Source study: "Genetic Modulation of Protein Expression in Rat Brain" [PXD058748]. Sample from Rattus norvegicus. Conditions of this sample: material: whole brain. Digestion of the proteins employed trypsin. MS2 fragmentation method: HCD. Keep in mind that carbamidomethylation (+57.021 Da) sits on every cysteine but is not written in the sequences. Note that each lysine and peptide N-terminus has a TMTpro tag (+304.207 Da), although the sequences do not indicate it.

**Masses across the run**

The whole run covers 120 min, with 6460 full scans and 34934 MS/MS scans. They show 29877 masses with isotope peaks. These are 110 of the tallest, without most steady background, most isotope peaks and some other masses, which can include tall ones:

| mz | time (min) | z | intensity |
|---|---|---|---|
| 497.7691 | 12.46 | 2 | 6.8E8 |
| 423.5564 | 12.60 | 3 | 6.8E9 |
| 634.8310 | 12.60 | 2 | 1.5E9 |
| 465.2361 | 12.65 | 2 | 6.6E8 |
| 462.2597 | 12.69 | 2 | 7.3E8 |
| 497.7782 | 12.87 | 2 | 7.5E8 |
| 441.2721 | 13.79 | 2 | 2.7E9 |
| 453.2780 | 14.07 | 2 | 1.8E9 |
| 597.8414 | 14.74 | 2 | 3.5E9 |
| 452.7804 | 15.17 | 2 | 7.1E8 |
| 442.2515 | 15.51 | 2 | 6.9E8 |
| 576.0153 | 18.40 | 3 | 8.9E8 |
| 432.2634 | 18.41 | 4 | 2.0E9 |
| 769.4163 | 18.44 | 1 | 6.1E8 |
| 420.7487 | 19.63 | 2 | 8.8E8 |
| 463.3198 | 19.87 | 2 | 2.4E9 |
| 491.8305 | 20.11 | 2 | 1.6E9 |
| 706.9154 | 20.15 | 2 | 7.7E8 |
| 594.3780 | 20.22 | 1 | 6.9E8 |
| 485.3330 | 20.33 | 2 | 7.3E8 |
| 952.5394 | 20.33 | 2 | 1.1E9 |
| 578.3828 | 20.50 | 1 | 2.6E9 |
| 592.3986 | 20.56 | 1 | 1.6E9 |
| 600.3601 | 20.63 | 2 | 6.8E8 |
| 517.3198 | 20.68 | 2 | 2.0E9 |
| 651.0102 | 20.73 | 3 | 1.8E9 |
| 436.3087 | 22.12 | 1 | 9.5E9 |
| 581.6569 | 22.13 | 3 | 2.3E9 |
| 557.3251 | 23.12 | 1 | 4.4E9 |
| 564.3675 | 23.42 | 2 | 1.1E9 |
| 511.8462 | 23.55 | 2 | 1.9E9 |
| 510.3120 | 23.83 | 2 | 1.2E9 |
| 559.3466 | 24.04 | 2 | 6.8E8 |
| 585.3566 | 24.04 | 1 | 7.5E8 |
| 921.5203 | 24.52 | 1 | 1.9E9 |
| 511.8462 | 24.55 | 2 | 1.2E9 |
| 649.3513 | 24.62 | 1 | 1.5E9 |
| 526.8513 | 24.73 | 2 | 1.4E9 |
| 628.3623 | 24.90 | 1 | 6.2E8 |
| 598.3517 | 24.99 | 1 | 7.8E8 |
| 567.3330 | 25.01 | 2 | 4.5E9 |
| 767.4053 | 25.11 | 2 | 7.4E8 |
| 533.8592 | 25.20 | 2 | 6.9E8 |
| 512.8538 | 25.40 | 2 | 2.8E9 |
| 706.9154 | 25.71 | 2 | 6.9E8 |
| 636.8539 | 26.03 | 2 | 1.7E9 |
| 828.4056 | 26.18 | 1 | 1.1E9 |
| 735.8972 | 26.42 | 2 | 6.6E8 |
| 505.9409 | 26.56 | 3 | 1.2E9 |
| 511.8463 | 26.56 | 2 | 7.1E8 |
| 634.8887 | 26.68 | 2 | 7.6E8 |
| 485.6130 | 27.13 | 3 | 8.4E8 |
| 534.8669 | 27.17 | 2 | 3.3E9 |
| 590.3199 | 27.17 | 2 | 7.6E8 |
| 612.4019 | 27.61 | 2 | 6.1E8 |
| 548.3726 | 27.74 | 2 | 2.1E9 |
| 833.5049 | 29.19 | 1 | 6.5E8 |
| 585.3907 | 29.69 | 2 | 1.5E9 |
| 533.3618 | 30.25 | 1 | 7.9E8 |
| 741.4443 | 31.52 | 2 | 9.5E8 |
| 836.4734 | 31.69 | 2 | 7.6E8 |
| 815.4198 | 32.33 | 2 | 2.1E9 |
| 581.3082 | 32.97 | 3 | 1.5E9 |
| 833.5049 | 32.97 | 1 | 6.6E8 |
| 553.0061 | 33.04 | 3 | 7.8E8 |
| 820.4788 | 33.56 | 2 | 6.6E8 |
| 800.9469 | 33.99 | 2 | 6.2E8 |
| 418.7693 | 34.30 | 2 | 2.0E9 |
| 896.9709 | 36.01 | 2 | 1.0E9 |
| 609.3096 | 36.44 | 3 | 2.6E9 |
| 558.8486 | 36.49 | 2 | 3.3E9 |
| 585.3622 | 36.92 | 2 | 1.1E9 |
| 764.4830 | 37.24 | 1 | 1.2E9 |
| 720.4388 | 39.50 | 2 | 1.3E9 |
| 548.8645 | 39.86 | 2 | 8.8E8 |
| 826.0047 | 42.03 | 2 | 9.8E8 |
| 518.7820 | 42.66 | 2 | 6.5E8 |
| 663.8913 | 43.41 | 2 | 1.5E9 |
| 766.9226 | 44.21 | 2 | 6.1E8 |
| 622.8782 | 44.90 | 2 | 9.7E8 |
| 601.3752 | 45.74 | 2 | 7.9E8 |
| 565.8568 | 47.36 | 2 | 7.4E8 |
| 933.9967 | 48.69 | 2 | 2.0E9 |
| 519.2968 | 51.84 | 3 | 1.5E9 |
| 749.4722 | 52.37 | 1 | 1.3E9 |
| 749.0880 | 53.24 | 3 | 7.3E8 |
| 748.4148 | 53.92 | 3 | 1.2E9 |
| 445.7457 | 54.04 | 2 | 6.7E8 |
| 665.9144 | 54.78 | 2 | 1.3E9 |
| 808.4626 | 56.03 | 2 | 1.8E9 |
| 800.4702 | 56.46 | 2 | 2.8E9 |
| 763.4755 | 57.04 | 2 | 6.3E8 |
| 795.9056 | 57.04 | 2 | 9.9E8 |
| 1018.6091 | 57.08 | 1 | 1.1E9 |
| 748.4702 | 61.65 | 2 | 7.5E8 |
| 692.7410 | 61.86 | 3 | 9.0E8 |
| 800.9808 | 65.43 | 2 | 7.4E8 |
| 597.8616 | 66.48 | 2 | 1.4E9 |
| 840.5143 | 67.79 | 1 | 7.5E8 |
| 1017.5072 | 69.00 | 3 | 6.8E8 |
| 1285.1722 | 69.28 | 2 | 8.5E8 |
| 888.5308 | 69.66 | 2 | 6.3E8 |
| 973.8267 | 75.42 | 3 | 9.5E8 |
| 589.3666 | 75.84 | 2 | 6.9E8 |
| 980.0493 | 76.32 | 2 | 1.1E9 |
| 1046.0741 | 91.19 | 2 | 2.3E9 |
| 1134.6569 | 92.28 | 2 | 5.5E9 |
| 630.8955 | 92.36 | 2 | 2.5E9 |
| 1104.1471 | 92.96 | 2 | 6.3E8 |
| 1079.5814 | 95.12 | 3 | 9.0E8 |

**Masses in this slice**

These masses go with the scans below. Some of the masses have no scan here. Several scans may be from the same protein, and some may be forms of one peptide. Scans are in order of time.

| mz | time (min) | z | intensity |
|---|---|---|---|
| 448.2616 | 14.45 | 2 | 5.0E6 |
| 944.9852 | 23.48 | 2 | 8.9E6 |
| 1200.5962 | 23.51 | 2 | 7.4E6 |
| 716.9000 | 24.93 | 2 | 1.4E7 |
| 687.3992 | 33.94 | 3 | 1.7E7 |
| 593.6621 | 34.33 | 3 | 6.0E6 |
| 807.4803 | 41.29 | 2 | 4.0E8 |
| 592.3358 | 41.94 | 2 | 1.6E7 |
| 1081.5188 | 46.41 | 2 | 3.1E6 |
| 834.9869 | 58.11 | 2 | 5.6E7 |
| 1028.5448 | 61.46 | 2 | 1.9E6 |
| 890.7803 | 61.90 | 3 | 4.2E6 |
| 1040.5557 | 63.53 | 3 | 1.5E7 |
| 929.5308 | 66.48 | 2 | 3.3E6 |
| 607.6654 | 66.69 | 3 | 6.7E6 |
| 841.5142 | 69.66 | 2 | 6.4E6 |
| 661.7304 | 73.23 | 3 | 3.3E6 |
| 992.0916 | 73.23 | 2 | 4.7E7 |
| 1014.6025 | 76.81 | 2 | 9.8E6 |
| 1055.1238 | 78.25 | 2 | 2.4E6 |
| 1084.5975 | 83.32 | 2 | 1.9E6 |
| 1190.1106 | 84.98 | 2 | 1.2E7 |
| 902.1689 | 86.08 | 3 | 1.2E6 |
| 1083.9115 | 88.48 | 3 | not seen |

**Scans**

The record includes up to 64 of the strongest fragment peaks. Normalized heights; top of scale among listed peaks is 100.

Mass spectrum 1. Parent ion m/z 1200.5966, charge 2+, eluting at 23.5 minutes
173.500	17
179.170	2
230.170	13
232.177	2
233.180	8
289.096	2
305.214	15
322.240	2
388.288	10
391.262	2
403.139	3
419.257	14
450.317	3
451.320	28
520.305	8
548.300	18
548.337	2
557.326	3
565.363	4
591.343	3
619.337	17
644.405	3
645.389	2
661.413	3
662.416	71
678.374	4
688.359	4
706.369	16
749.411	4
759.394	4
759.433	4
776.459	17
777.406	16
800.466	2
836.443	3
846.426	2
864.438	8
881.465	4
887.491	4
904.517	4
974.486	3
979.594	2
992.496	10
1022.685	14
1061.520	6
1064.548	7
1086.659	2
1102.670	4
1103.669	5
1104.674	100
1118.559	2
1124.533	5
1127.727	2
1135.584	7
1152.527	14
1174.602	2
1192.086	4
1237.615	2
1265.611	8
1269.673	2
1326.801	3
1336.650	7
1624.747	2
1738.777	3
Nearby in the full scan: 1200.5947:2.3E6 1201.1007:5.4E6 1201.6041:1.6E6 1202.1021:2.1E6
Peak assignments:
y1	451.320
y2	565.363
y3	662.416
y4	776.459
y5	904.517
y6	1064.548
y7	1135.584
b1	419.257
b2	548.300
b3	619.337
b4	706.369
b5	777.406
b6	864.438
b7	992.496
b8	1152.527
b9	1265.611
b10	1336.650
b12	1624.747
b13	1738.777
y2-17	548.337
y3-18	644.405
y3-17	645.389
y4-17	759.433
y5-17	887.491
y7-17	1118.559
b4-18	688.359
b5-18	759.394
b6-18	846.426
b7-18	974.486
a1	391.262
a2	520.305
a3	591.343
a4	678.374
a5	749.411
a6	836.443
a8	1124.533
a9	1237.615
precursor-17^2	1192.086
int(QC)	289.096
int(CQN)	403.139
whole tag	305.214
Top hit: NEASASQCIACQNPNK
Estimated probability: 0.99

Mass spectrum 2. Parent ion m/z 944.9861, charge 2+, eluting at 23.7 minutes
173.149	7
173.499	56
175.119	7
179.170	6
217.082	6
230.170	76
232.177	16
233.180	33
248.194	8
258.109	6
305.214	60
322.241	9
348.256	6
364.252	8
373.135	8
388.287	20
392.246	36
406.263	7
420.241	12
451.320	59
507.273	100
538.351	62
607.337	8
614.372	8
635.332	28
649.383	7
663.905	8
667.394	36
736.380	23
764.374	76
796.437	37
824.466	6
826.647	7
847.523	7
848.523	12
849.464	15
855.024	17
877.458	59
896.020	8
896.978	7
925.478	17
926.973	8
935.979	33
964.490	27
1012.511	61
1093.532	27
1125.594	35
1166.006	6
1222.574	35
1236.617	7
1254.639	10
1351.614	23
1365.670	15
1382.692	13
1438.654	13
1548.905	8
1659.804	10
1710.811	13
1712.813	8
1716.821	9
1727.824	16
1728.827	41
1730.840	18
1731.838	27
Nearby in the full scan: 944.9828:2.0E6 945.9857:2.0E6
Peak assignments:
y1	451.320
y2	538.351
y3	667.394
y4	796.437
y5	925.478
y6	1012.511
y7	1125.594
y8	1254.639
y9	1382.692
b1	392.246
b2	507.273
b3	635.332
b4	764.374
b5	877.458
b6	964.490
b7	1093.532
b8	1222.574
b9	1351.614
b10	1438.654
y3-18	649.383
y8-18	1236.617
y9-17	1365.670
a1	364.252
a3	607.337
a4	736.380
a5	849.464
precursor-18^2	935.979
int(SE)	217.082
int(QE)	258.109
int(DQE)	373.135
whole tag	305.214
Top hit: SDQELSEEESK
Estimated probability: 0.99

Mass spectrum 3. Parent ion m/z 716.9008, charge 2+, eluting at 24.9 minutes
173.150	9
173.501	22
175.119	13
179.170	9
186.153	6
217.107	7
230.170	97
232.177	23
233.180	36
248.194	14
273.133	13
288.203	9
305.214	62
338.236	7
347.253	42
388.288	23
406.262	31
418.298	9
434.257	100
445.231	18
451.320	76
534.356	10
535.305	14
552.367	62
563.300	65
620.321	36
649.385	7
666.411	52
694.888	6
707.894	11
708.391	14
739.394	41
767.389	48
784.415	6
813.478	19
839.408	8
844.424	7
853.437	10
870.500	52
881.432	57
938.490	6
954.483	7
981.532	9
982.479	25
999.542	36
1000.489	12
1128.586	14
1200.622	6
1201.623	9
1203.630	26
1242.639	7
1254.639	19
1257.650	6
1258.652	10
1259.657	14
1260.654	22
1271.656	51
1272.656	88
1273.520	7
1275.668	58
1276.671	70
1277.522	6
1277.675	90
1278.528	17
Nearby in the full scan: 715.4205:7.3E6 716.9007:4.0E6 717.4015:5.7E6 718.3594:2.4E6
Peak assignments:
y1	451.320
y2	552.367
y3	666.411
y4	813.478
y5	870.500
y6	999.542
b1	434.257
b2	563.300
b3	620.321
b4	767.389
b5	881.432
b6	982.479
y2-18	534.356
y3-17	649.385
y6-18	981.532
a1	406.262
a2	535.305
a4	739.394
a5	853.437
a6	954.483
precursor-18^2	707.894
precursor-17^2	708.391
whole tag	305.214
Top hit: EEGFNTK
Estimated probability: 0.99

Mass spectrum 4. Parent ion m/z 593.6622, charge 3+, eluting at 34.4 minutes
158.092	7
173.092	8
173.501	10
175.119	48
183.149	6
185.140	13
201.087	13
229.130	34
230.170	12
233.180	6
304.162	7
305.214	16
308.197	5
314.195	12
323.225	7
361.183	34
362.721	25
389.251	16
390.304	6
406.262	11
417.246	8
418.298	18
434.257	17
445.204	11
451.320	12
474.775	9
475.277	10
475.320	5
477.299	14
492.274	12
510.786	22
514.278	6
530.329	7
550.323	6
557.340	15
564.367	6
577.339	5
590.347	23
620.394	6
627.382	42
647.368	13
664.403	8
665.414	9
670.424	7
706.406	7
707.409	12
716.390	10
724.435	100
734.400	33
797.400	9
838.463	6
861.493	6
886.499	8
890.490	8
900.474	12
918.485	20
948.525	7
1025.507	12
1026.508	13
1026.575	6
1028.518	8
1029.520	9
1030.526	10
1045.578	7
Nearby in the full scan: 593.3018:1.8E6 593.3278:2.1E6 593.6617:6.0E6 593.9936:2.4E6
Peak assignments:
y1	175.119
y2	304.162
y3	417.246
y4	530.329
y5	627.382
y5^2	314.195
y6	724.435
y6^2	362.721
y7	861.493
y8	948.525
y9	1045.578
b1	418.298
b2	475.320
b3	590.347
b4	647.368
b5	734.400
b7	918.485
y1-17	158.092
y6-17	707.409
b5-18	716.390
b7-18	900.474
a1	390.304
a5	706.406
a7	890.490
int(PPI)	308.197
int(PPILE)	550.323
whole tag	305.214
Top hit: IGDGSPSHPPILER
Estimated probability: 0.99

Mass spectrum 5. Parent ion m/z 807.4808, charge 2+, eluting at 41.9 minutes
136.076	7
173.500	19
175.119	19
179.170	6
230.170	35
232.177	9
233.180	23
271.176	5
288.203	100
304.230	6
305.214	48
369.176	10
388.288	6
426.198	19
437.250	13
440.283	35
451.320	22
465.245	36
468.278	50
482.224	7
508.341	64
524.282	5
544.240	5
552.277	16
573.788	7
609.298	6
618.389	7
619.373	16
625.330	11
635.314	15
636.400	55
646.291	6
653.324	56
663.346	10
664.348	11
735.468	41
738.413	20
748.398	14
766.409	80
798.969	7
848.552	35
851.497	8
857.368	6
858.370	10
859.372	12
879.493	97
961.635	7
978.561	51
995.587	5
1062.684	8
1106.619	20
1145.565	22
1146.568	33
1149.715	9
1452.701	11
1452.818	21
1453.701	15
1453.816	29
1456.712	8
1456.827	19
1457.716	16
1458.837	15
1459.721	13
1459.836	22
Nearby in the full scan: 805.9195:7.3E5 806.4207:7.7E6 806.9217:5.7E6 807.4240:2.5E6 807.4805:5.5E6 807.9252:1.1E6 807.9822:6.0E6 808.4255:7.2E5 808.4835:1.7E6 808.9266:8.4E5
Peak assignments:
y1	451.320
y2	508.341
y3	636.400
y4	735.468
y5	848.552
y6	961.635
y7	1062.684
y8	1149.715
b1	465.245
b2	552.277
b3	653.324
b4	766.409
b5	879.493
b6	978.561
b7	1106.619
y3-18	618.389
y3-17	619.373
b3-18	635.314
b4-18	748.398
a1	437.250
a2	524.282
a3	625.330
a4	738.413
a5	851.497
precursor-17^2	798.969
whole tag	305.214
Top hit: CSTILVQGK
Estimated probability: 0.99

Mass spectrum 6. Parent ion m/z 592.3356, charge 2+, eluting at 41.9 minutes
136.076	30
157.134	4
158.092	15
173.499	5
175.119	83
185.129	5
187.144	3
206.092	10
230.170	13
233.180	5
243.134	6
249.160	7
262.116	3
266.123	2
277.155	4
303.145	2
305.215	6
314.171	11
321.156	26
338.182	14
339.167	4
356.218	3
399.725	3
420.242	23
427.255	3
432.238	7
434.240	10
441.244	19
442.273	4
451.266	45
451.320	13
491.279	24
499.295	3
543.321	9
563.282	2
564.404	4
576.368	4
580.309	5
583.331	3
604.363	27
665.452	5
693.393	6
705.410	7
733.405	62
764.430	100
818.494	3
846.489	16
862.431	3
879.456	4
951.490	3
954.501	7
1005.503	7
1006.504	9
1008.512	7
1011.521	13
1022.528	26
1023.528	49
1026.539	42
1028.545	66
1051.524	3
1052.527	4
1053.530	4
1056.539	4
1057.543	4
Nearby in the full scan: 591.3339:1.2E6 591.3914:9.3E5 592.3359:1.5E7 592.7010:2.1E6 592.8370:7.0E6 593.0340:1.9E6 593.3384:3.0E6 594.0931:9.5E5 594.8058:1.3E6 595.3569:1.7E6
Peak assignments:
y1	175.119
y2	338.182
y3	451.266
y4	580.309
y5	693.393
y6	764.430
b1	420.242
b2	491.279
b3	604.363
b4	733.405
b5	846.489
y1-17	158.092
y2-17	321.156
y3-17	434.240
y4-17	563.282
a3	576.368
a4	705.410
a5	818.494
precursor-18^2	583.331
int(AL-28)	157.134
int(AL)	185.129
int(LE)	243.134
int(LY-28)	249.160
int(LY)	277.155
int(ALE)	314.171
int(LEL)	356.218
int(ALEL)	427.255
Y immonium	136.076
whole tag	305.215
Top hit: DALELYR
Estimated probability: 0.80
Could also be: DAIELYR - 0.20
Mass alone cannot separate the I and L versions.

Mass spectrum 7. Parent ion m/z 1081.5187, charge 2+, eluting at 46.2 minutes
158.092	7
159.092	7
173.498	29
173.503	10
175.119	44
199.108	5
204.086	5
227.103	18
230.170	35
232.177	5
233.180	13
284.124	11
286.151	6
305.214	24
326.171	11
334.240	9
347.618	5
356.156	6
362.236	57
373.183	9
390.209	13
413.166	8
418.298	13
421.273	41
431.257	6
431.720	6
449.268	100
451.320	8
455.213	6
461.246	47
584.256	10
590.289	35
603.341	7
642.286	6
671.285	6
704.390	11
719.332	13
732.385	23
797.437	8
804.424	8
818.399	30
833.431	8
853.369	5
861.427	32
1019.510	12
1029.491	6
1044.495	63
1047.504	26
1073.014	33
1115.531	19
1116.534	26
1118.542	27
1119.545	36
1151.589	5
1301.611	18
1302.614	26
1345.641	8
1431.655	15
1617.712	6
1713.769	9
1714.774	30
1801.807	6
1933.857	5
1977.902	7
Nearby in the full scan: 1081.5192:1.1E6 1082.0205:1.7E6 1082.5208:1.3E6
Peak assignments:
y1	175.119
y3	390.209
y4	461.246
y5	590.289
y6	719.332
y7	818.399
y9	1044.495
y10	1115.531
y11	1301.611
y15	1713.769
b1	362.236
b2	449.268
b4	603.341
b5	732.385
b6	861.427
b7	1047.504
b8	1118.542
y1-17	158.092
y2-17	286.151
y3-17	373.183
b2-18	431.257
b7-18	1029.491
a1	334.240
a2	421.273
a5	704.390
a6	833.431
a7	1019.510
precursor-17^2	1073.014
int(PE-28)	199.108
int(PE)	227.103
int(PGE)	284.124
int(PEV)	326.171
int(PGEE)	413.166
int(PEVE)	455.213
int(PEVEE)	584.256
W immonium	159.092
whole tag	305.214
y10 isotope	1116.534
b8 isotope	1119.545
y11 isotope	1302.614
Top hit: GSPGEEWAPEVEEASQR
Estimated probability: 0.99

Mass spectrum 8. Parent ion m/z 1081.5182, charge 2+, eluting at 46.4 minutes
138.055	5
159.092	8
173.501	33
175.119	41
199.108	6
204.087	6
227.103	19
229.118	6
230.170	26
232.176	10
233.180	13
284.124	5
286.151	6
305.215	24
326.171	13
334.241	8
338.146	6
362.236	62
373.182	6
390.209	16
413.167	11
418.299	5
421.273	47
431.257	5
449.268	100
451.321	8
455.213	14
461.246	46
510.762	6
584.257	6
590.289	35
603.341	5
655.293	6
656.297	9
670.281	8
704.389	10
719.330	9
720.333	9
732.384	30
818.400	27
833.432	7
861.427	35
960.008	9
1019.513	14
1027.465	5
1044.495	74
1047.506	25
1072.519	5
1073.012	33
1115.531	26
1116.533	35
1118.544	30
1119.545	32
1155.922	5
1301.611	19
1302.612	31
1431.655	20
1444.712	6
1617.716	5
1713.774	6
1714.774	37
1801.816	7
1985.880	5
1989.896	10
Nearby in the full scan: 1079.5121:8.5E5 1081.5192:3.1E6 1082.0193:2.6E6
The same precursor as scan 7 and at about the same time. The peaks in common include scan 7's y4, y5, y6, y7, y9, y10, y11 and y15.
Peak assignments:
y1	175.119
y3	390.209
y4	461.246
y5	590.289
y6	719.330
y7	818.400
y9	1044.495
y10	1115.531
y11	1301.611
y15	1713.774
b1	362.236
b2	449.268
b4	603.341
b5	732.384
b6	861.427
b7	1047.506
b8	1118.544
y2-17	286.151
y3-17	373.182
y9-17	1027.465
b2-18	431.257
a1	334.241
a2	421.273
a5	704.389
a6	833.432
a7	1019.513
precursor-18^2	1072.519
precursor-17^2	1073.012
int(PE-28)	199.108
int(PE)	227.103
int(EV)	229.118
int(PGE)	284.124
int(PEV)	326.171
int(PGEE)	413.167
int(PEVE)	455.213
int(PEVEE)	584.257
int(PEVEEA)	655.293
int(PGEEWA)	670.281
W immonium	159.092
whole tag	305.215
y10 isotope	1116.533
b8 isotope	1119.545
Top hit: GSPGEEWAPEVEEASQR
Estimated probability: 0.99

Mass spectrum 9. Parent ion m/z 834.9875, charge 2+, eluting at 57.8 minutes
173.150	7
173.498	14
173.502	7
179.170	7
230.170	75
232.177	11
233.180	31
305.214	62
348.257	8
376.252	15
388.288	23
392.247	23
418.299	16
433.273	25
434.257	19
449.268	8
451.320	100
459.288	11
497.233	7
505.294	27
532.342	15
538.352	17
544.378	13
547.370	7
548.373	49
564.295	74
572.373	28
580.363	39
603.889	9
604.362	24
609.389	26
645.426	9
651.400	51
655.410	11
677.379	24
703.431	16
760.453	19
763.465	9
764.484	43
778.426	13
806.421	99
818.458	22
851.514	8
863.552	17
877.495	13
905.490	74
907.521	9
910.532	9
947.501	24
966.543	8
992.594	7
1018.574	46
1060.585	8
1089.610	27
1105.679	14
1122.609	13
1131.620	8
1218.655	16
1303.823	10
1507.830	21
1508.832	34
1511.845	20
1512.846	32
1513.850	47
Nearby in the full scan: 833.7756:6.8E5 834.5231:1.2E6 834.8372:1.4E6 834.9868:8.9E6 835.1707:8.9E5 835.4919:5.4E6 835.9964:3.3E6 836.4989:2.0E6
Peak assignments:
y1	451.320
y2	538.352
y3	609.389
y5	851.514
y6	966.543
b1	376.252
b2	505.294
b3	604.362
b4	703.431
b5	818.458
b6	947.501
b7	1060.585
b8	1131.620
b9	1218.655
a1	348.257
whole tag	305.214
Top hit: AEVVDEIASK
Estimated probability: 0.99

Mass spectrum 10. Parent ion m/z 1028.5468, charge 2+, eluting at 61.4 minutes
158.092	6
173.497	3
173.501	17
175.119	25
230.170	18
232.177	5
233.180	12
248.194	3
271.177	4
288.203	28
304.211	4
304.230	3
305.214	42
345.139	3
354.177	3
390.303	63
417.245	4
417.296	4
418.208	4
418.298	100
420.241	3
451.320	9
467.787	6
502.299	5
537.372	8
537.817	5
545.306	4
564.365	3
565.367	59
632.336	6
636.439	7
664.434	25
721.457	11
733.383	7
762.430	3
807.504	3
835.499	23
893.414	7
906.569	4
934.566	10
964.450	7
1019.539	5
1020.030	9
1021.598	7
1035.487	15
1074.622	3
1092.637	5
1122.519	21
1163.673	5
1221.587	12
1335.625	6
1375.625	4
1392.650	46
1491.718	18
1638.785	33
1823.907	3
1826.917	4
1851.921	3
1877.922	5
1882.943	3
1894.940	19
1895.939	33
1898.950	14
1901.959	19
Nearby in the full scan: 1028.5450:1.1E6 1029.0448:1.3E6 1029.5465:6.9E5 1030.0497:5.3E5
Peak assignments:
y1	175.119
y2	288.203
y3	417.245
y4	545.306
y5	632.336
y6	733.383
y7	893.414
y8	964.450
y9	1035.487
y10	1122.519
y11	1221.587
y12	1335.625
y13	1392.650
y14	1491.718
y15	1638.785
b1	418.298
b2	565.367
b3	664.434
b4	721.457
b5	835.499
b6	934.566
b7	1021.598
b8	1092.637
b9	1163.673
y1-17	158.092
y2-17	271.177
y13-17	1375.625
b8-18	1074.622
a1	390.303
a2	537.372
a3	636.439
a5	807.504
a6	906.569
precursor-18^2	1019.539
precursor-17^2	1020.030
int(SQE)	345.139
int(FVGN)	418.208
whole tag	305.214
Top hit: IFVGNVSAACTSQELR
Estimated probability: 0.99

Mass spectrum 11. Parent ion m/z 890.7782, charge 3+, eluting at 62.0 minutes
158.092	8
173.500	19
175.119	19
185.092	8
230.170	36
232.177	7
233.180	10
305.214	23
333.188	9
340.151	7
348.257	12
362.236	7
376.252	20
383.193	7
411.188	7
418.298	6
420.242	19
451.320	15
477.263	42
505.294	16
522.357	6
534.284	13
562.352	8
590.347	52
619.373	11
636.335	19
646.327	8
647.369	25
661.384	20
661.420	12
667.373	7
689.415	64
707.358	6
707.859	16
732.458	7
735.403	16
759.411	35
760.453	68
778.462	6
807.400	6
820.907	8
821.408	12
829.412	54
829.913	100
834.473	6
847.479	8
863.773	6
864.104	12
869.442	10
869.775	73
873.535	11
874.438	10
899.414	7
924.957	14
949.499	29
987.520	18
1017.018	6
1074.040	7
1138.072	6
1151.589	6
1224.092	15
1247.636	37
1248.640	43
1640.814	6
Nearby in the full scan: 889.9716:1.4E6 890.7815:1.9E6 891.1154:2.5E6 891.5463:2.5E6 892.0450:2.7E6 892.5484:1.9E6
Peak assignments:
y1	175.119
y3	333.188
y6	646.327
y7	759.411
y8	874.438
y9	987.520
y11	1247.636
b1	376.252
b2	505.294
b3	636.335
b4	735.403
b5	834.473
b6	949.499
y1-17	158.092
a1	348.257
precursor-64^3	869.442
whole tag	305.214
y11 isotope	1248.640
Top hit: AEMVVDPETM[Oxidation]PYLDIANQTGR
Estimated probability: 0.99

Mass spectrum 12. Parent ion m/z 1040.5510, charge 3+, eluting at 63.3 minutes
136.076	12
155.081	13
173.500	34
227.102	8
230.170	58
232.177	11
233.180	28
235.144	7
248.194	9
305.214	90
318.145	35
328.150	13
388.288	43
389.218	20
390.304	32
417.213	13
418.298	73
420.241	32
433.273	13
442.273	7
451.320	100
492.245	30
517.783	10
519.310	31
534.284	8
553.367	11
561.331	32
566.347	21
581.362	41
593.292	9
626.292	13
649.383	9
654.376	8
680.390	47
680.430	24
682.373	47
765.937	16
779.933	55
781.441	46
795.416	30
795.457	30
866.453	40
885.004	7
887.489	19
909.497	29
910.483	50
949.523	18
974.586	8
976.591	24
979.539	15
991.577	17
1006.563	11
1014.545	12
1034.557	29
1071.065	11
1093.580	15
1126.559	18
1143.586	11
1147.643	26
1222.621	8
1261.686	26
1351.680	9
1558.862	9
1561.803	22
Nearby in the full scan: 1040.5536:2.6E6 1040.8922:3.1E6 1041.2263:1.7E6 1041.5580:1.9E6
Peak assignments:
y1	451.320
y2	566.347
y3	680.390
y4	795.416
y5	866.453
y6	979.539
y7	1093.580
y8	1222.621
y11	1561.803
b1	418.298
b2	581.362
b3	680.430
b4	795.457
b5	910.483
b7	1126.559
b8	1558.862
b8^2	779.933
b10^2	885.004
b11^2	949.523
b13^2	1071.065
a1	390.304
a2	553.367
precursor-18^3	1034.557
int(SEK)	649.383
Y immonium	136.076
whole tag	305.214
Top hit: LYVDDSEKPLEENLADNDK
Estimated probability: 0.90

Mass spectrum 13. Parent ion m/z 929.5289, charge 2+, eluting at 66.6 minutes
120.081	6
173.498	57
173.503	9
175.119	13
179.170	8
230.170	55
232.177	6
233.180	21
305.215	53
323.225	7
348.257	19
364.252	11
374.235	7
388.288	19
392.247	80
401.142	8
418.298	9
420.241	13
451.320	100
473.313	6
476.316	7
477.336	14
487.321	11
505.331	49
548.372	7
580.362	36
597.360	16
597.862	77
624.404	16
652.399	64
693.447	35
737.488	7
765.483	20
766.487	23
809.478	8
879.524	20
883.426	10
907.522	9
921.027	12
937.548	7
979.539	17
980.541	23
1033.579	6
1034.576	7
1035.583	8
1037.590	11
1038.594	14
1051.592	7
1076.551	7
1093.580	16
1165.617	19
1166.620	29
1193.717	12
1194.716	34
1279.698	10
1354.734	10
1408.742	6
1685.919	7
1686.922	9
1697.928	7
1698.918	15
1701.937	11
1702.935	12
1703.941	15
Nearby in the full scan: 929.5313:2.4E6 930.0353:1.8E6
Peak assignments:
y1	451.320
y2	580.362
y3	693.447
y6	979.539
y7	1093.580
b1	392.247
b2	505.331
b3	652.399
b4	765.483
b5	879.524
b8	1165.617
y7-17	1076.551
b2-18	487.321
a1	364.252
a2	477.336
a3	624.404
a4	737.488
precursor-17^2	921.027
int(NGND)	401.142
F immonium	120.081
whole tag	305.215
Top hit: SLFLNGNDIEK
Estimated probability: 0.99

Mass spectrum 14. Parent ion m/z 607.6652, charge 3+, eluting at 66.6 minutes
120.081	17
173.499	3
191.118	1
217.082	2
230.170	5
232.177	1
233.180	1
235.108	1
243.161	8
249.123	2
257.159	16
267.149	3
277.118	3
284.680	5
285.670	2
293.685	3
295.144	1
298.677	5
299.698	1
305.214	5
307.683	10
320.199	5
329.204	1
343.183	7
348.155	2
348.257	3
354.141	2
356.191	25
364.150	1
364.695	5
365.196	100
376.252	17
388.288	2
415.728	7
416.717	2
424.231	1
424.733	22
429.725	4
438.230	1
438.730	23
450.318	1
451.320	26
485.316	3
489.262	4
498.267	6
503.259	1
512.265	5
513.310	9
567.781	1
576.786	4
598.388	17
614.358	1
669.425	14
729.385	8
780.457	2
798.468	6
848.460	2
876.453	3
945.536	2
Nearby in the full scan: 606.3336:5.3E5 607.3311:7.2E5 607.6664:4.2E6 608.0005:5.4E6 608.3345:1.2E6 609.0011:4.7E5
Peak assignments:
y1	451.320
y2	598.388
y2^2	299.698
y3	669.425
y4	798.468
y5	945.536
b1	376.252
b2	513.310
b2^2	257.159
b3	614.358
b3^2	307.683
b4	729.385
b4^2	365.196
b5	876.453
b5^2	438.730
b6^2	512.265
b7^2	576.786
y4-18	780.457
b3-18^2	298.677
b4-18^2	356.191
b5-18^2	429.725
b6-18^2	503.259
b7-18^2	567.781
a1	348.257
a2	485.316
a5	848.460
int(TD)	217.082
int(FE-28)	249.123
int(FF-28)	267.149
int(FE)	277.118
int(FF)	295.144
int(FEA)	348.155
int(HTD)	354.141
int(TDF)	364.150
F immonium	120.081
whole tag	305.214
Top hit: AHTDFFEAFK
Estimated probability: 0.99

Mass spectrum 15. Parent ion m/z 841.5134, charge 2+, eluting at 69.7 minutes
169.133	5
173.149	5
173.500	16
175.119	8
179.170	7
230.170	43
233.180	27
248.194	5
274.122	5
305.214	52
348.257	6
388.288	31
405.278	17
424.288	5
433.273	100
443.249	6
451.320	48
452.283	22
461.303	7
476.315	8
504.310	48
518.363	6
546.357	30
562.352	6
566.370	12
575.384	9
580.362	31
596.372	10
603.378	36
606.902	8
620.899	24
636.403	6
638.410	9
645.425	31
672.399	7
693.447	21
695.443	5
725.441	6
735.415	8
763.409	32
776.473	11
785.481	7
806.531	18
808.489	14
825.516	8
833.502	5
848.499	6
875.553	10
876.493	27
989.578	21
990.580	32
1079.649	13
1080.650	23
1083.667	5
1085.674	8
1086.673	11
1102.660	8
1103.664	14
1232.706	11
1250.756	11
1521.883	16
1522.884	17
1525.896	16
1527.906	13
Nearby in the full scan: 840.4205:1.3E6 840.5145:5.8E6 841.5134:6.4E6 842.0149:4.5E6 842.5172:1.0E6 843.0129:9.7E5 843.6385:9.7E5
Peak assignments:
y1	451.320
y2	580.362
y3	693.447
y4	806.531
y6	1079.649
b1	433.273
b2	504.310
b3	603.378
b4	763.409
b5	876.493
b6	989.578
b7	1102.660
y2-18	562.352
a1	405.278
a2	476.315
a3	575.384
a4	735.415
a5	848.499
int(CI)	274.122
whole tag	305.214
Top hit: QAVCILIEK
Estimated probability: 0.99

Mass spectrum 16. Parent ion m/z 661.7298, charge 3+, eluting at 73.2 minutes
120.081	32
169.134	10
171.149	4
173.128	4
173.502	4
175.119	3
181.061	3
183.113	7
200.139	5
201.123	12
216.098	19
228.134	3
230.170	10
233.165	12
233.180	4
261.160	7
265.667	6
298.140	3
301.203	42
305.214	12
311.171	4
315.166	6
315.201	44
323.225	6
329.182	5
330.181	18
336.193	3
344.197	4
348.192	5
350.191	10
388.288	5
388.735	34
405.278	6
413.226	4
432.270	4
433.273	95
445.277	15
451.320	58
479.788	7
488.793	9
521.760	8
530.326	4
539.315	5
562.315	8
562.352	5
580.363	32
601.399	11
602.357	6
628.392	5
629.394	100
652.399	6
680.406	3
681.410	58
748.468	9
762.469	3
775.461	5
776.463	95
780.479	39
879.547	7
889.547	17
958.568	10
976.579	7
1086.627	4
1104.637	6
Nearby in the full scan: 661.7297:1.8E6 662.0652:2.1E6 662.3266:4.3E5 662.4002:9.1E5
Peak assignments:
y1	451.320
y2	580.363
y3	681.410
y4	780.479
y5	879.547
b1	433.273
b2	530.326
b3	629.394
b4	776.463
b5	889.547
b6	976.579
b7	1104.637
y2-18	562.352
y4-18	762.469
y7-17^2	539.315
b6-18	958.568
b7-18	1086.627
a1	405.278
a3	601.399
a4	748.468
int(IS-28)	173.128
int(IS-18)	183.113
int(QV-28)	200.139
int(IS)	201.123
int(SQ)	216.098
int(QV)	228.134
int(FI-28)	233.165
int(FI)	261.160
int(ISQ-18)	311.171
int(SQV)	315.166
int(ISQ)	329.182
int(FIS-18)	330.181
int(PVF)	344.197
int(FIS)	348.192
F immonium	120.081
whole tag	305.214
Top hit: QPVFISQVVTEK
Estimated probability: 0.99

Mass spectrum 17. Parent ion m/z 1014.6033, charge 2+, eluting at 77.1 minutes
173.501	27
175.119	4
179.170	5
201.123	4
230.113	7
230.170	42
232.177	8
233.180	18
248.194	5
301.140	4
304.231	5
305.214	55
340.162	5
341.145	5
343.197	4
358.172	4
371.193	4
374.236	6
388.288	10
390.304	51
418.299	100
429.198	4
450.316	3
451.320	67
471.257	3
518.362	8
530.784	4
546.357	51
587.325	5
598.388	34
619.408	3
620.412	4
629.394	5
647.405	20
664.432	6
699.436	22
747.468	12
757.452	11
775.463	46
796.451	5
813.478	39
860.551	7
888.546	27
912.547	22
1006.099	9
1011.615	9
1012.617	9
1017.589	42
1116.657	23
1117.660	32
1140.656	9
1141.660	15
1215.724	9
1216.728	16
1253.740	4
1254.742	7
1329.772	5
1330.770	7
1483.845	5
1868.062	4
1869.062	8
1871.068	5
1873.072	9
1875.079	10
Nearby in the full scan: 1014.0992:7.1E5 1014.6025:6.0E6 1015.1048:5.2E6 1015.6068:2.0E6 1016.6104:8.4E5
Peak assignments:
y1	451.320
y2	598.388
y3	699.436
y4	813.478
y5	912.547
y6	1011.615
y7	1140.656
y8	1253.740
b1	418.299
b2	546.357
b3	647.405
b4	775.463
b5	888.546
b6	1017.589
b7	1116.657
b8	1215.724
b9	1329.772
y4-17	796.451
b3-18	629.394
b4-18	757.452
a1	390.304
a2	518.362
a3	619.408
a4	747.468
a5	860.551
int(QT)	230.113
int(QTQ-18)	340.162
int(TQI)	343.197
int(QTQ)	358.172
int(QIE)	371.193
int(QTQI)	471.257
whole tag	305.214
y6 isotope	1012.617
b7 isotope	1117.660
y8 isotope	1254.742
b9 isotope	1330.770
Top hit: IQTQIEVVNTFK
Estimated probability: 0.99

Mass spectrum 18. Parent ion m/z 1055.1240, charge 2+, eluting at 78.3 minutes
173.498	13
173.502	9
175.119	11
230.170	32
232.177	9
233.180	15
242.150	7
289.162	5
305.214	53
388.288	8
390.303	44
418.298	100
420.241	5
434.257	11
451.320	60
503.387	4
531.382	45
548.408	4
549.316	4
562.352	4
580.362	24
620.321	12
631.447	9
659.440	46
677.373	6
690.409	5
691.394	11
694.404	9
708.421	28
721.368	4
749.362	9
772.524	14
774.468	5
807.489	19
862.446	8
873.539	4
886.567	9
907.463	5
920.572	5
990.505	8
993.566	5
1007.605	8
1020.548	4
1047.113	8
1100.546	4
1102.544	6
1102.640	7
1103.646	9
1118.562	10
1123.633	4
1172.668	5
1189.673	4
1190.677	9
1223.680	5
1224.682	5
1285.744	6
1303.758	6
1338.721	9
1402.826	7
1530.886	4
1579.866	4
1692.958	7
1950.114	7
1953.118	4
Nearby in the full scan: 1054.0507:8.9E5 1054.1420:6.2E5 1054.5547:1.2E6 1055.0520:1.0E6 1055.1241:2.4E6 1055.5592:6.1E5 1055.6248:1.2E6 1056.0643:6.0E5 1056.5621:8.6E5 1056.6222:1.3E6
Peak assignments:
y1	451.320
y2	580.362
y3	708.421
y4	807.489
y5	920.572
y6	1007.605
y8	1223.680
b1	418.298
b2	531.382
b3	659.440
b4	772.524
b5	886.567
b7	1102.640
b8	1189.673
y2-18	562.352
y3-18	690.409
y3-17	691.394
a1	390.303
a2	503.387
a3	631.447
int(IQ)	242.150
whole tag	305.214
b7 isotope	1103.646
y8 isotope	1224.682
Top hit: IIQINTDSLVQEK
Estimated probability: 0.99

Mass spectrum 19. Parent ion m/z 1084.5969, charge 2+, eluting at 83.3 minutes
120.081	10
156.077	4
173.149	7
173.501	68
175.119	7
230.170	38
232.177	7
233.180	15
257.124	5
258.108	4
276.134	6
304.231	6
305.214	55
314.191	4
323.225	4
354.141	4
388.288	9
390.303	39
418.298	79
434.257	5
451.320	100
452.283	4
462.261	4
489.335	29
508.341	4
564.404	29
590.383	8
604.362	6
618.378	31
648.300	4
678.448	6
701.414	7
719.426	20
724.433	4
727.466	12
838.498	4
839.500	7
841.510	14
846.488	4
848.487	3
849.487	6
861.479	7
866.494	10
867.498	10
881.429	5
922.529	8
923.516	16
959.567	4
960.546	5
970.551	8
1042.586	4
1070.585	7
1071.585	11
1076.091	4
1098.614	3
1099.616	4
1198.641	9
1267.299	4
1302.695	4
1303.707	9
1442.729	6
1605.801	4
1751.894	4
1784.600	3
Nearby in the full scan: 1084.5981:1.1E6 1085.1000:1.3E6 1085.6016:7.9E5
Peak assignments:
y1	451.320
y2	564.404
y3	727.466
y4	841.510
y5	970.551
y6	1098.614
y8	1302.695
b1	418.298
b2	489.335
b3	618.378
b4	719.426
b5	866.494
b6	923.516
b7	1070.585
b8	1198.641
b4-18	701.414
b5-18	848.487
a1	390.303
a3	590.383
a5	838.498
a7	1042.586
precursor-17^2	1076.091
int(QE)	258.108
int(FQ)	276.134
F immonium	120.081
whole tag	305.214
b5 isotope	867.498
y6 isotope	1099.616
Top hit: IAETFGFQENYIK
Estimated probability: 0.99
Likely also present: LGEWAVVTGGTDGIGK (2+), giving y2 508.341, b3 604.362, y4 678.448, b5 861.479, b6 960.546

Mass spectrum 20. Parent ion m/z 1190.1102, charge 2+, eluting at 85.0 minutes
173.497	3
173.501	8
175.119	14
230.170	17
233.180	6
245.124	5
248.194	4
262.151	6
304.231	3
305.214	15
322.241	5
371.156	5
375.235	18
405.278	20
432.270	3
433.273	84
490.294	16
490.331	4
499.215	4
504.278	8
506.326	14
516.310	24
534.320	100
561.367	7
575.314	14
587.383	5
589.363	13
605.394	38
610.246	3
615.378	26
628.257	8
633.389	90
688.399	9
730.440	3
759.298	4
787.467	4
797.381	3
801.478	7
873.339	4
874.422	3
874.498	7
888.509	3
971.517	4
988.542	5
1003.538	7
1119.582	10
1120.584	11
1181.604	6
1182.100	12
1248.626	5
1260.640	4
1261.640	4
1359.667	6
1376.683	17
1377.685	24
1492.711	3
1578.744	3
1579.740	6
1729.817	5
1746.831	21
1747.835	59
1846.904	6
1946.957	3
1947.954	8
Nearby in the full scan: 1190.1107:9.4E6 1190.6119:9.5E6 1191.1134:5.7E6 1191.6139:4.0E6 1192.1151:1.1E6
Peak assignments:
y1	175.119
y2	262.151
y3	375.235
y4	504.278
y5	575.314
y6	688.399
y7	787.467
y8	874.498
y9	988.542
y10	1119.582
y11	1248.626
y12	1376.683
y14	1578.744
y16	1746.831
y18	1946.957
b1	433.273
b2	534.320
b3	633.389
b4	730.440
b5	801.478
b6	888.509
b7	1003.538
b9	1260.640
y2-17	245.124
y9-17	971.517
y12-17	1359.667
y16-17	1729.817
b2-18	516.310
b3-18	615.378
a1	405.278
a2	506.326
a3	605.394
precursor-17^2	1181.604
int(PASD)	371.156
int(PASDQ)	499.215
int(PASDQE)	628.257
whole tag	305.214
y10 isotope	1120.584
precursor-17^2 isotope	1182.100
b9 isotope	1261.640
y12 isotope	1377.685
y14 isotope	1579.740
Top hit: QTVPASDQEMNSVLAELSR
Estimated probability: 0.99

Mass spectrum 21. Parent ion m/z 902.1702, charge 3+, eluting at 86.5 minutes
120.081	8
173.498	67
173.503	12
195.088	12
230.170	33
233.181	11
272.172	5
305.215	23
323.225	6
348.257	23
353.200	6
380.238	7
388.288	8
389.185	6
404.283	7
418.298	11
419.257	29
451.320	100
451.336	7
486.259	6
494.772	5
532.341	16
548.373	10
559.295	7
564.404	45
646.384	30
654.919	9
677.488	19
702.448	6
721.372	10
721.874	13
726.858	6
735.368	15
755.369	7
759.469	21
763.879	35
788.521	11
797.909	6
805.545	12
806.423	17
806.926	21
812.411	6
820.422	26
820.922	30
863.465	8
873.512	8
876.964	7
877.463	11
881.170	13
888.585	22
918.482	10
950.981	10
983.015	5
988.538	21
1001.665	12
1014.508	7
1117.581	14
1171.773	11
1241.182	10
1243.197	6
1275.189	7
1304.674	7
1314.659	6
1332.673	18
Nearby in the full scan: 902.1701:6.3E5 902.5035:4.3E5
Peak assignments:
y1	451.320
y2	564.404
y3	677.488
y4	805.545
b1	419.257
b2	532.341
b3	646.384
b4	759.469
b5	873.512
b6	988.538
b7	1117.581
b9	1332.673
b10^2	735.368
b11^2	763.879
b12^2	820.422
b13^2	876.964
b15^2	1014.508
y4-17	788.521
y5-64	888.585
y6-64	1001.665
y8-64	1171.773
b9-18	1314.659
b10-17^2	726.858
b11-17^2	755.369
a9	1304.674
int(HG)	195.088
int(LM[Oxidation]Q)	389.185
whole tag	305.215
b12^2 isotope	820.922
b13^2 isotope	877.463
Top hit: NLNLNDESQHGLLM[Oxidation]QLLK
Estimated probability: 0.99

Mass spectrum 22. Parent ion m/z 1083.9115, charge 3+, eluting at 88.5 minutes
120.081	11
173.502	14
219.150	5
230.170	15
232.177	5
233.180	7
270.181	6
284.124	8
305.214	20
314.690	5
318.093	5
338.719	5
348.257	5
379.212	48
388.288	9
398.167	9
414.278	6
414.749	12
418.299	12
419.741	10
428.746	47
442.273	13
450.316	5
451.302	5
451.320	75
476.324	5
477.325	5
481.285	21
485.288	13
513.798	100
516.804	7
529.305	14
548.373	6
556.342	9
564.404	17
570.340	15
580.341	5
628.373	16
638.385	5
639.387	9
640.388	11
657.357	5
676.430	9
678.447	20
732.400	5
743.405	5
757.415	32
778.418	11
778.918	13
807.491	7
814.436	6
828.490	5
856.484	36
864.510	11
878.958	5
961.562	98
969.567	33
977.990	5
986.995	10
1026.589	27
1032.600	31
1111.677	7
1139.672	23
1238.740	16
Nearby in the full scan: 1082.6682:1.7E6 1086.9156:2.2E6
Peak assignments:
y1	451.320
y2	564.404
y3	678.447
y4	807.491
y5	864.510
y6	961.562
y6^2	481.285
y7	1032.600
y7^2	516.804
b1	442.273
b2	529.305
b3	628.373
b3^2	314.690
b4	757.415
b4^2	379.212
b5	856.484
b5^2	428.746
b6	969.567
b6^2	485.288
b7	1026.589
b7^2	513.798
b8	1139.672
b8^2	570.340
b9	1238.740
b12^2	778.418
b5-18^2	419.741
a1	414.278
a5	828.490
a8	1111.677
int(VLG)	270.181
int(PGE)	284.124
int(SDD)	318.093
int(PGEN)	398.167
F immonium	120.081
whole tag	305.214
b12^2 isotope	778.918
Top hit: HSVEVLGIVSDDAETDFVAPGENLK
Estimated probability: 0.99

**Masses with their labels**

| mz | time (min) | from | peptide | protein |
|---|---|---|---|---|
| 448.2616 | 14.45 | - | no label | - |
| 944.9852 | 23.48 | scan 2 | SDQELSEEESK | Sacs |
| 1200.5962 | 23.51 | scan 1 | NEASASQCIACQNPNK | Ranbp2 |
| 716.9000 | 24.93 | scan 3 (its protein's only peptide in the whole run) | EEGFNTK | Zdhhc17 (rests on one peptide) |
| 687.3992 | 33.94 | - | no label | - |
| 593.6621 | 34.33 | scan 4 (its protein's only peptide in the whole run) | IGDGSPSHPPILER | Sdk2 (rests on one peptide) |
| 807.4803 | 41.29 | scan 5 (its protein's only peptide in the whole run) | CSTILVQGK | Atp1a2 (rests on one peptide) |
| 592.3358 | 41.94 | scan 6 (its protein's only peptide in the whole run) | DALELYR (I or L uncertain) | Dgki (or a close relative) (rests on one peptide) |
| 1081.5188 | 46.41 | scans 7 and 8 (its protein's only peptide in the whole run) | GSPGEEWAPEVEEASQR | Fmn2 (rests on one peptide) |
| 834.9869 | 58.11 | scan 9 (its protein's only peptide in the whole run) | AEVVDEIASK | Nploc4 (rests on one peptide) |
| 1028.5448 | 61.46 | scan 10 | IFVGNVSAACTSQELR | Rbm14 |
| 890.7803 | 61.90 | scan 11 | AEMVVDPETM[Oxidation]PYLDIANQTGR | Nub1 |
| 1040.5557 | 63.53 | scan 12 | LYVDDSEKPLEENLADNDK | Ranbp2 |
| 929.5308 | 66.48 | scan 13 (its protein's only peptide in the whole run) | SLFLNGNDIEK | Slitrk3 (rests on one peptide) |
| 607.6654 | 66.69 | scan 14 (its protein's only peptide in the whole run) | AHTDFFEAFK | Cops2 (rests on one peptide) |
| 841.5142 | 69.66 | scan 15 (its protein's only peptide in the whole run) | QAVCILIEK | Tubulin-specific chaperone D (A6HLP7) (rests on one peptide) |
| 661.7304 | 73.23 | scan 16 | QPVFISQVVTEK | Sec31a |
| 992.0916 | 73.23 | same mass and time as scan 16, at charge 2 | QPVFISQVVTEK | Sec31a |
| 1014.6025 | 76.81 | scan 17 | IQTQIEVVNTFK | a variant or close relative of Atp2b2 |
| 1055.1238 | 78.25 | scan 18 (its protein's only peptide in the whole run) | IIQINTDSLVQEK | Dock11 (rests on one peptide) |
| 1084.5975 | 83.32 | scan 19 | IAETFGFQENYIK | Nub1 |
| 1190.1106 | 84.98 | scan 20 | QTVPASDQEMNSVLAELSR | Plxnb1 |
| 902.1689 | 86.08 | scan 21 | NLNLNDESQHGLLM[Oxidation]QLLK | Xpo7 |
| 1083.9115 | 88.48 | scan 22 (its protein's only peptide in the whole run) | HSVEVLGIVSDDAETDFVAPGENLK | Gspt2 (rests on one peptide) |

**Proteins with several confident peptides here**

- Scans 1 and 12: 2 peptides of E3 SUMO-protein ligase RanBP2 (Ranbp2, A0A8I5YC36). These scans cover residues 1609-1624 and 2586-2604 of its 3114 residues.
- Scans 11 and 19: 2 peptides of Negative regulator of ubiquitin-like proteins 1 (Nub1, A0ABK0LZ87). These scans cover residues 124-136 and 208-228 of its 621 residues.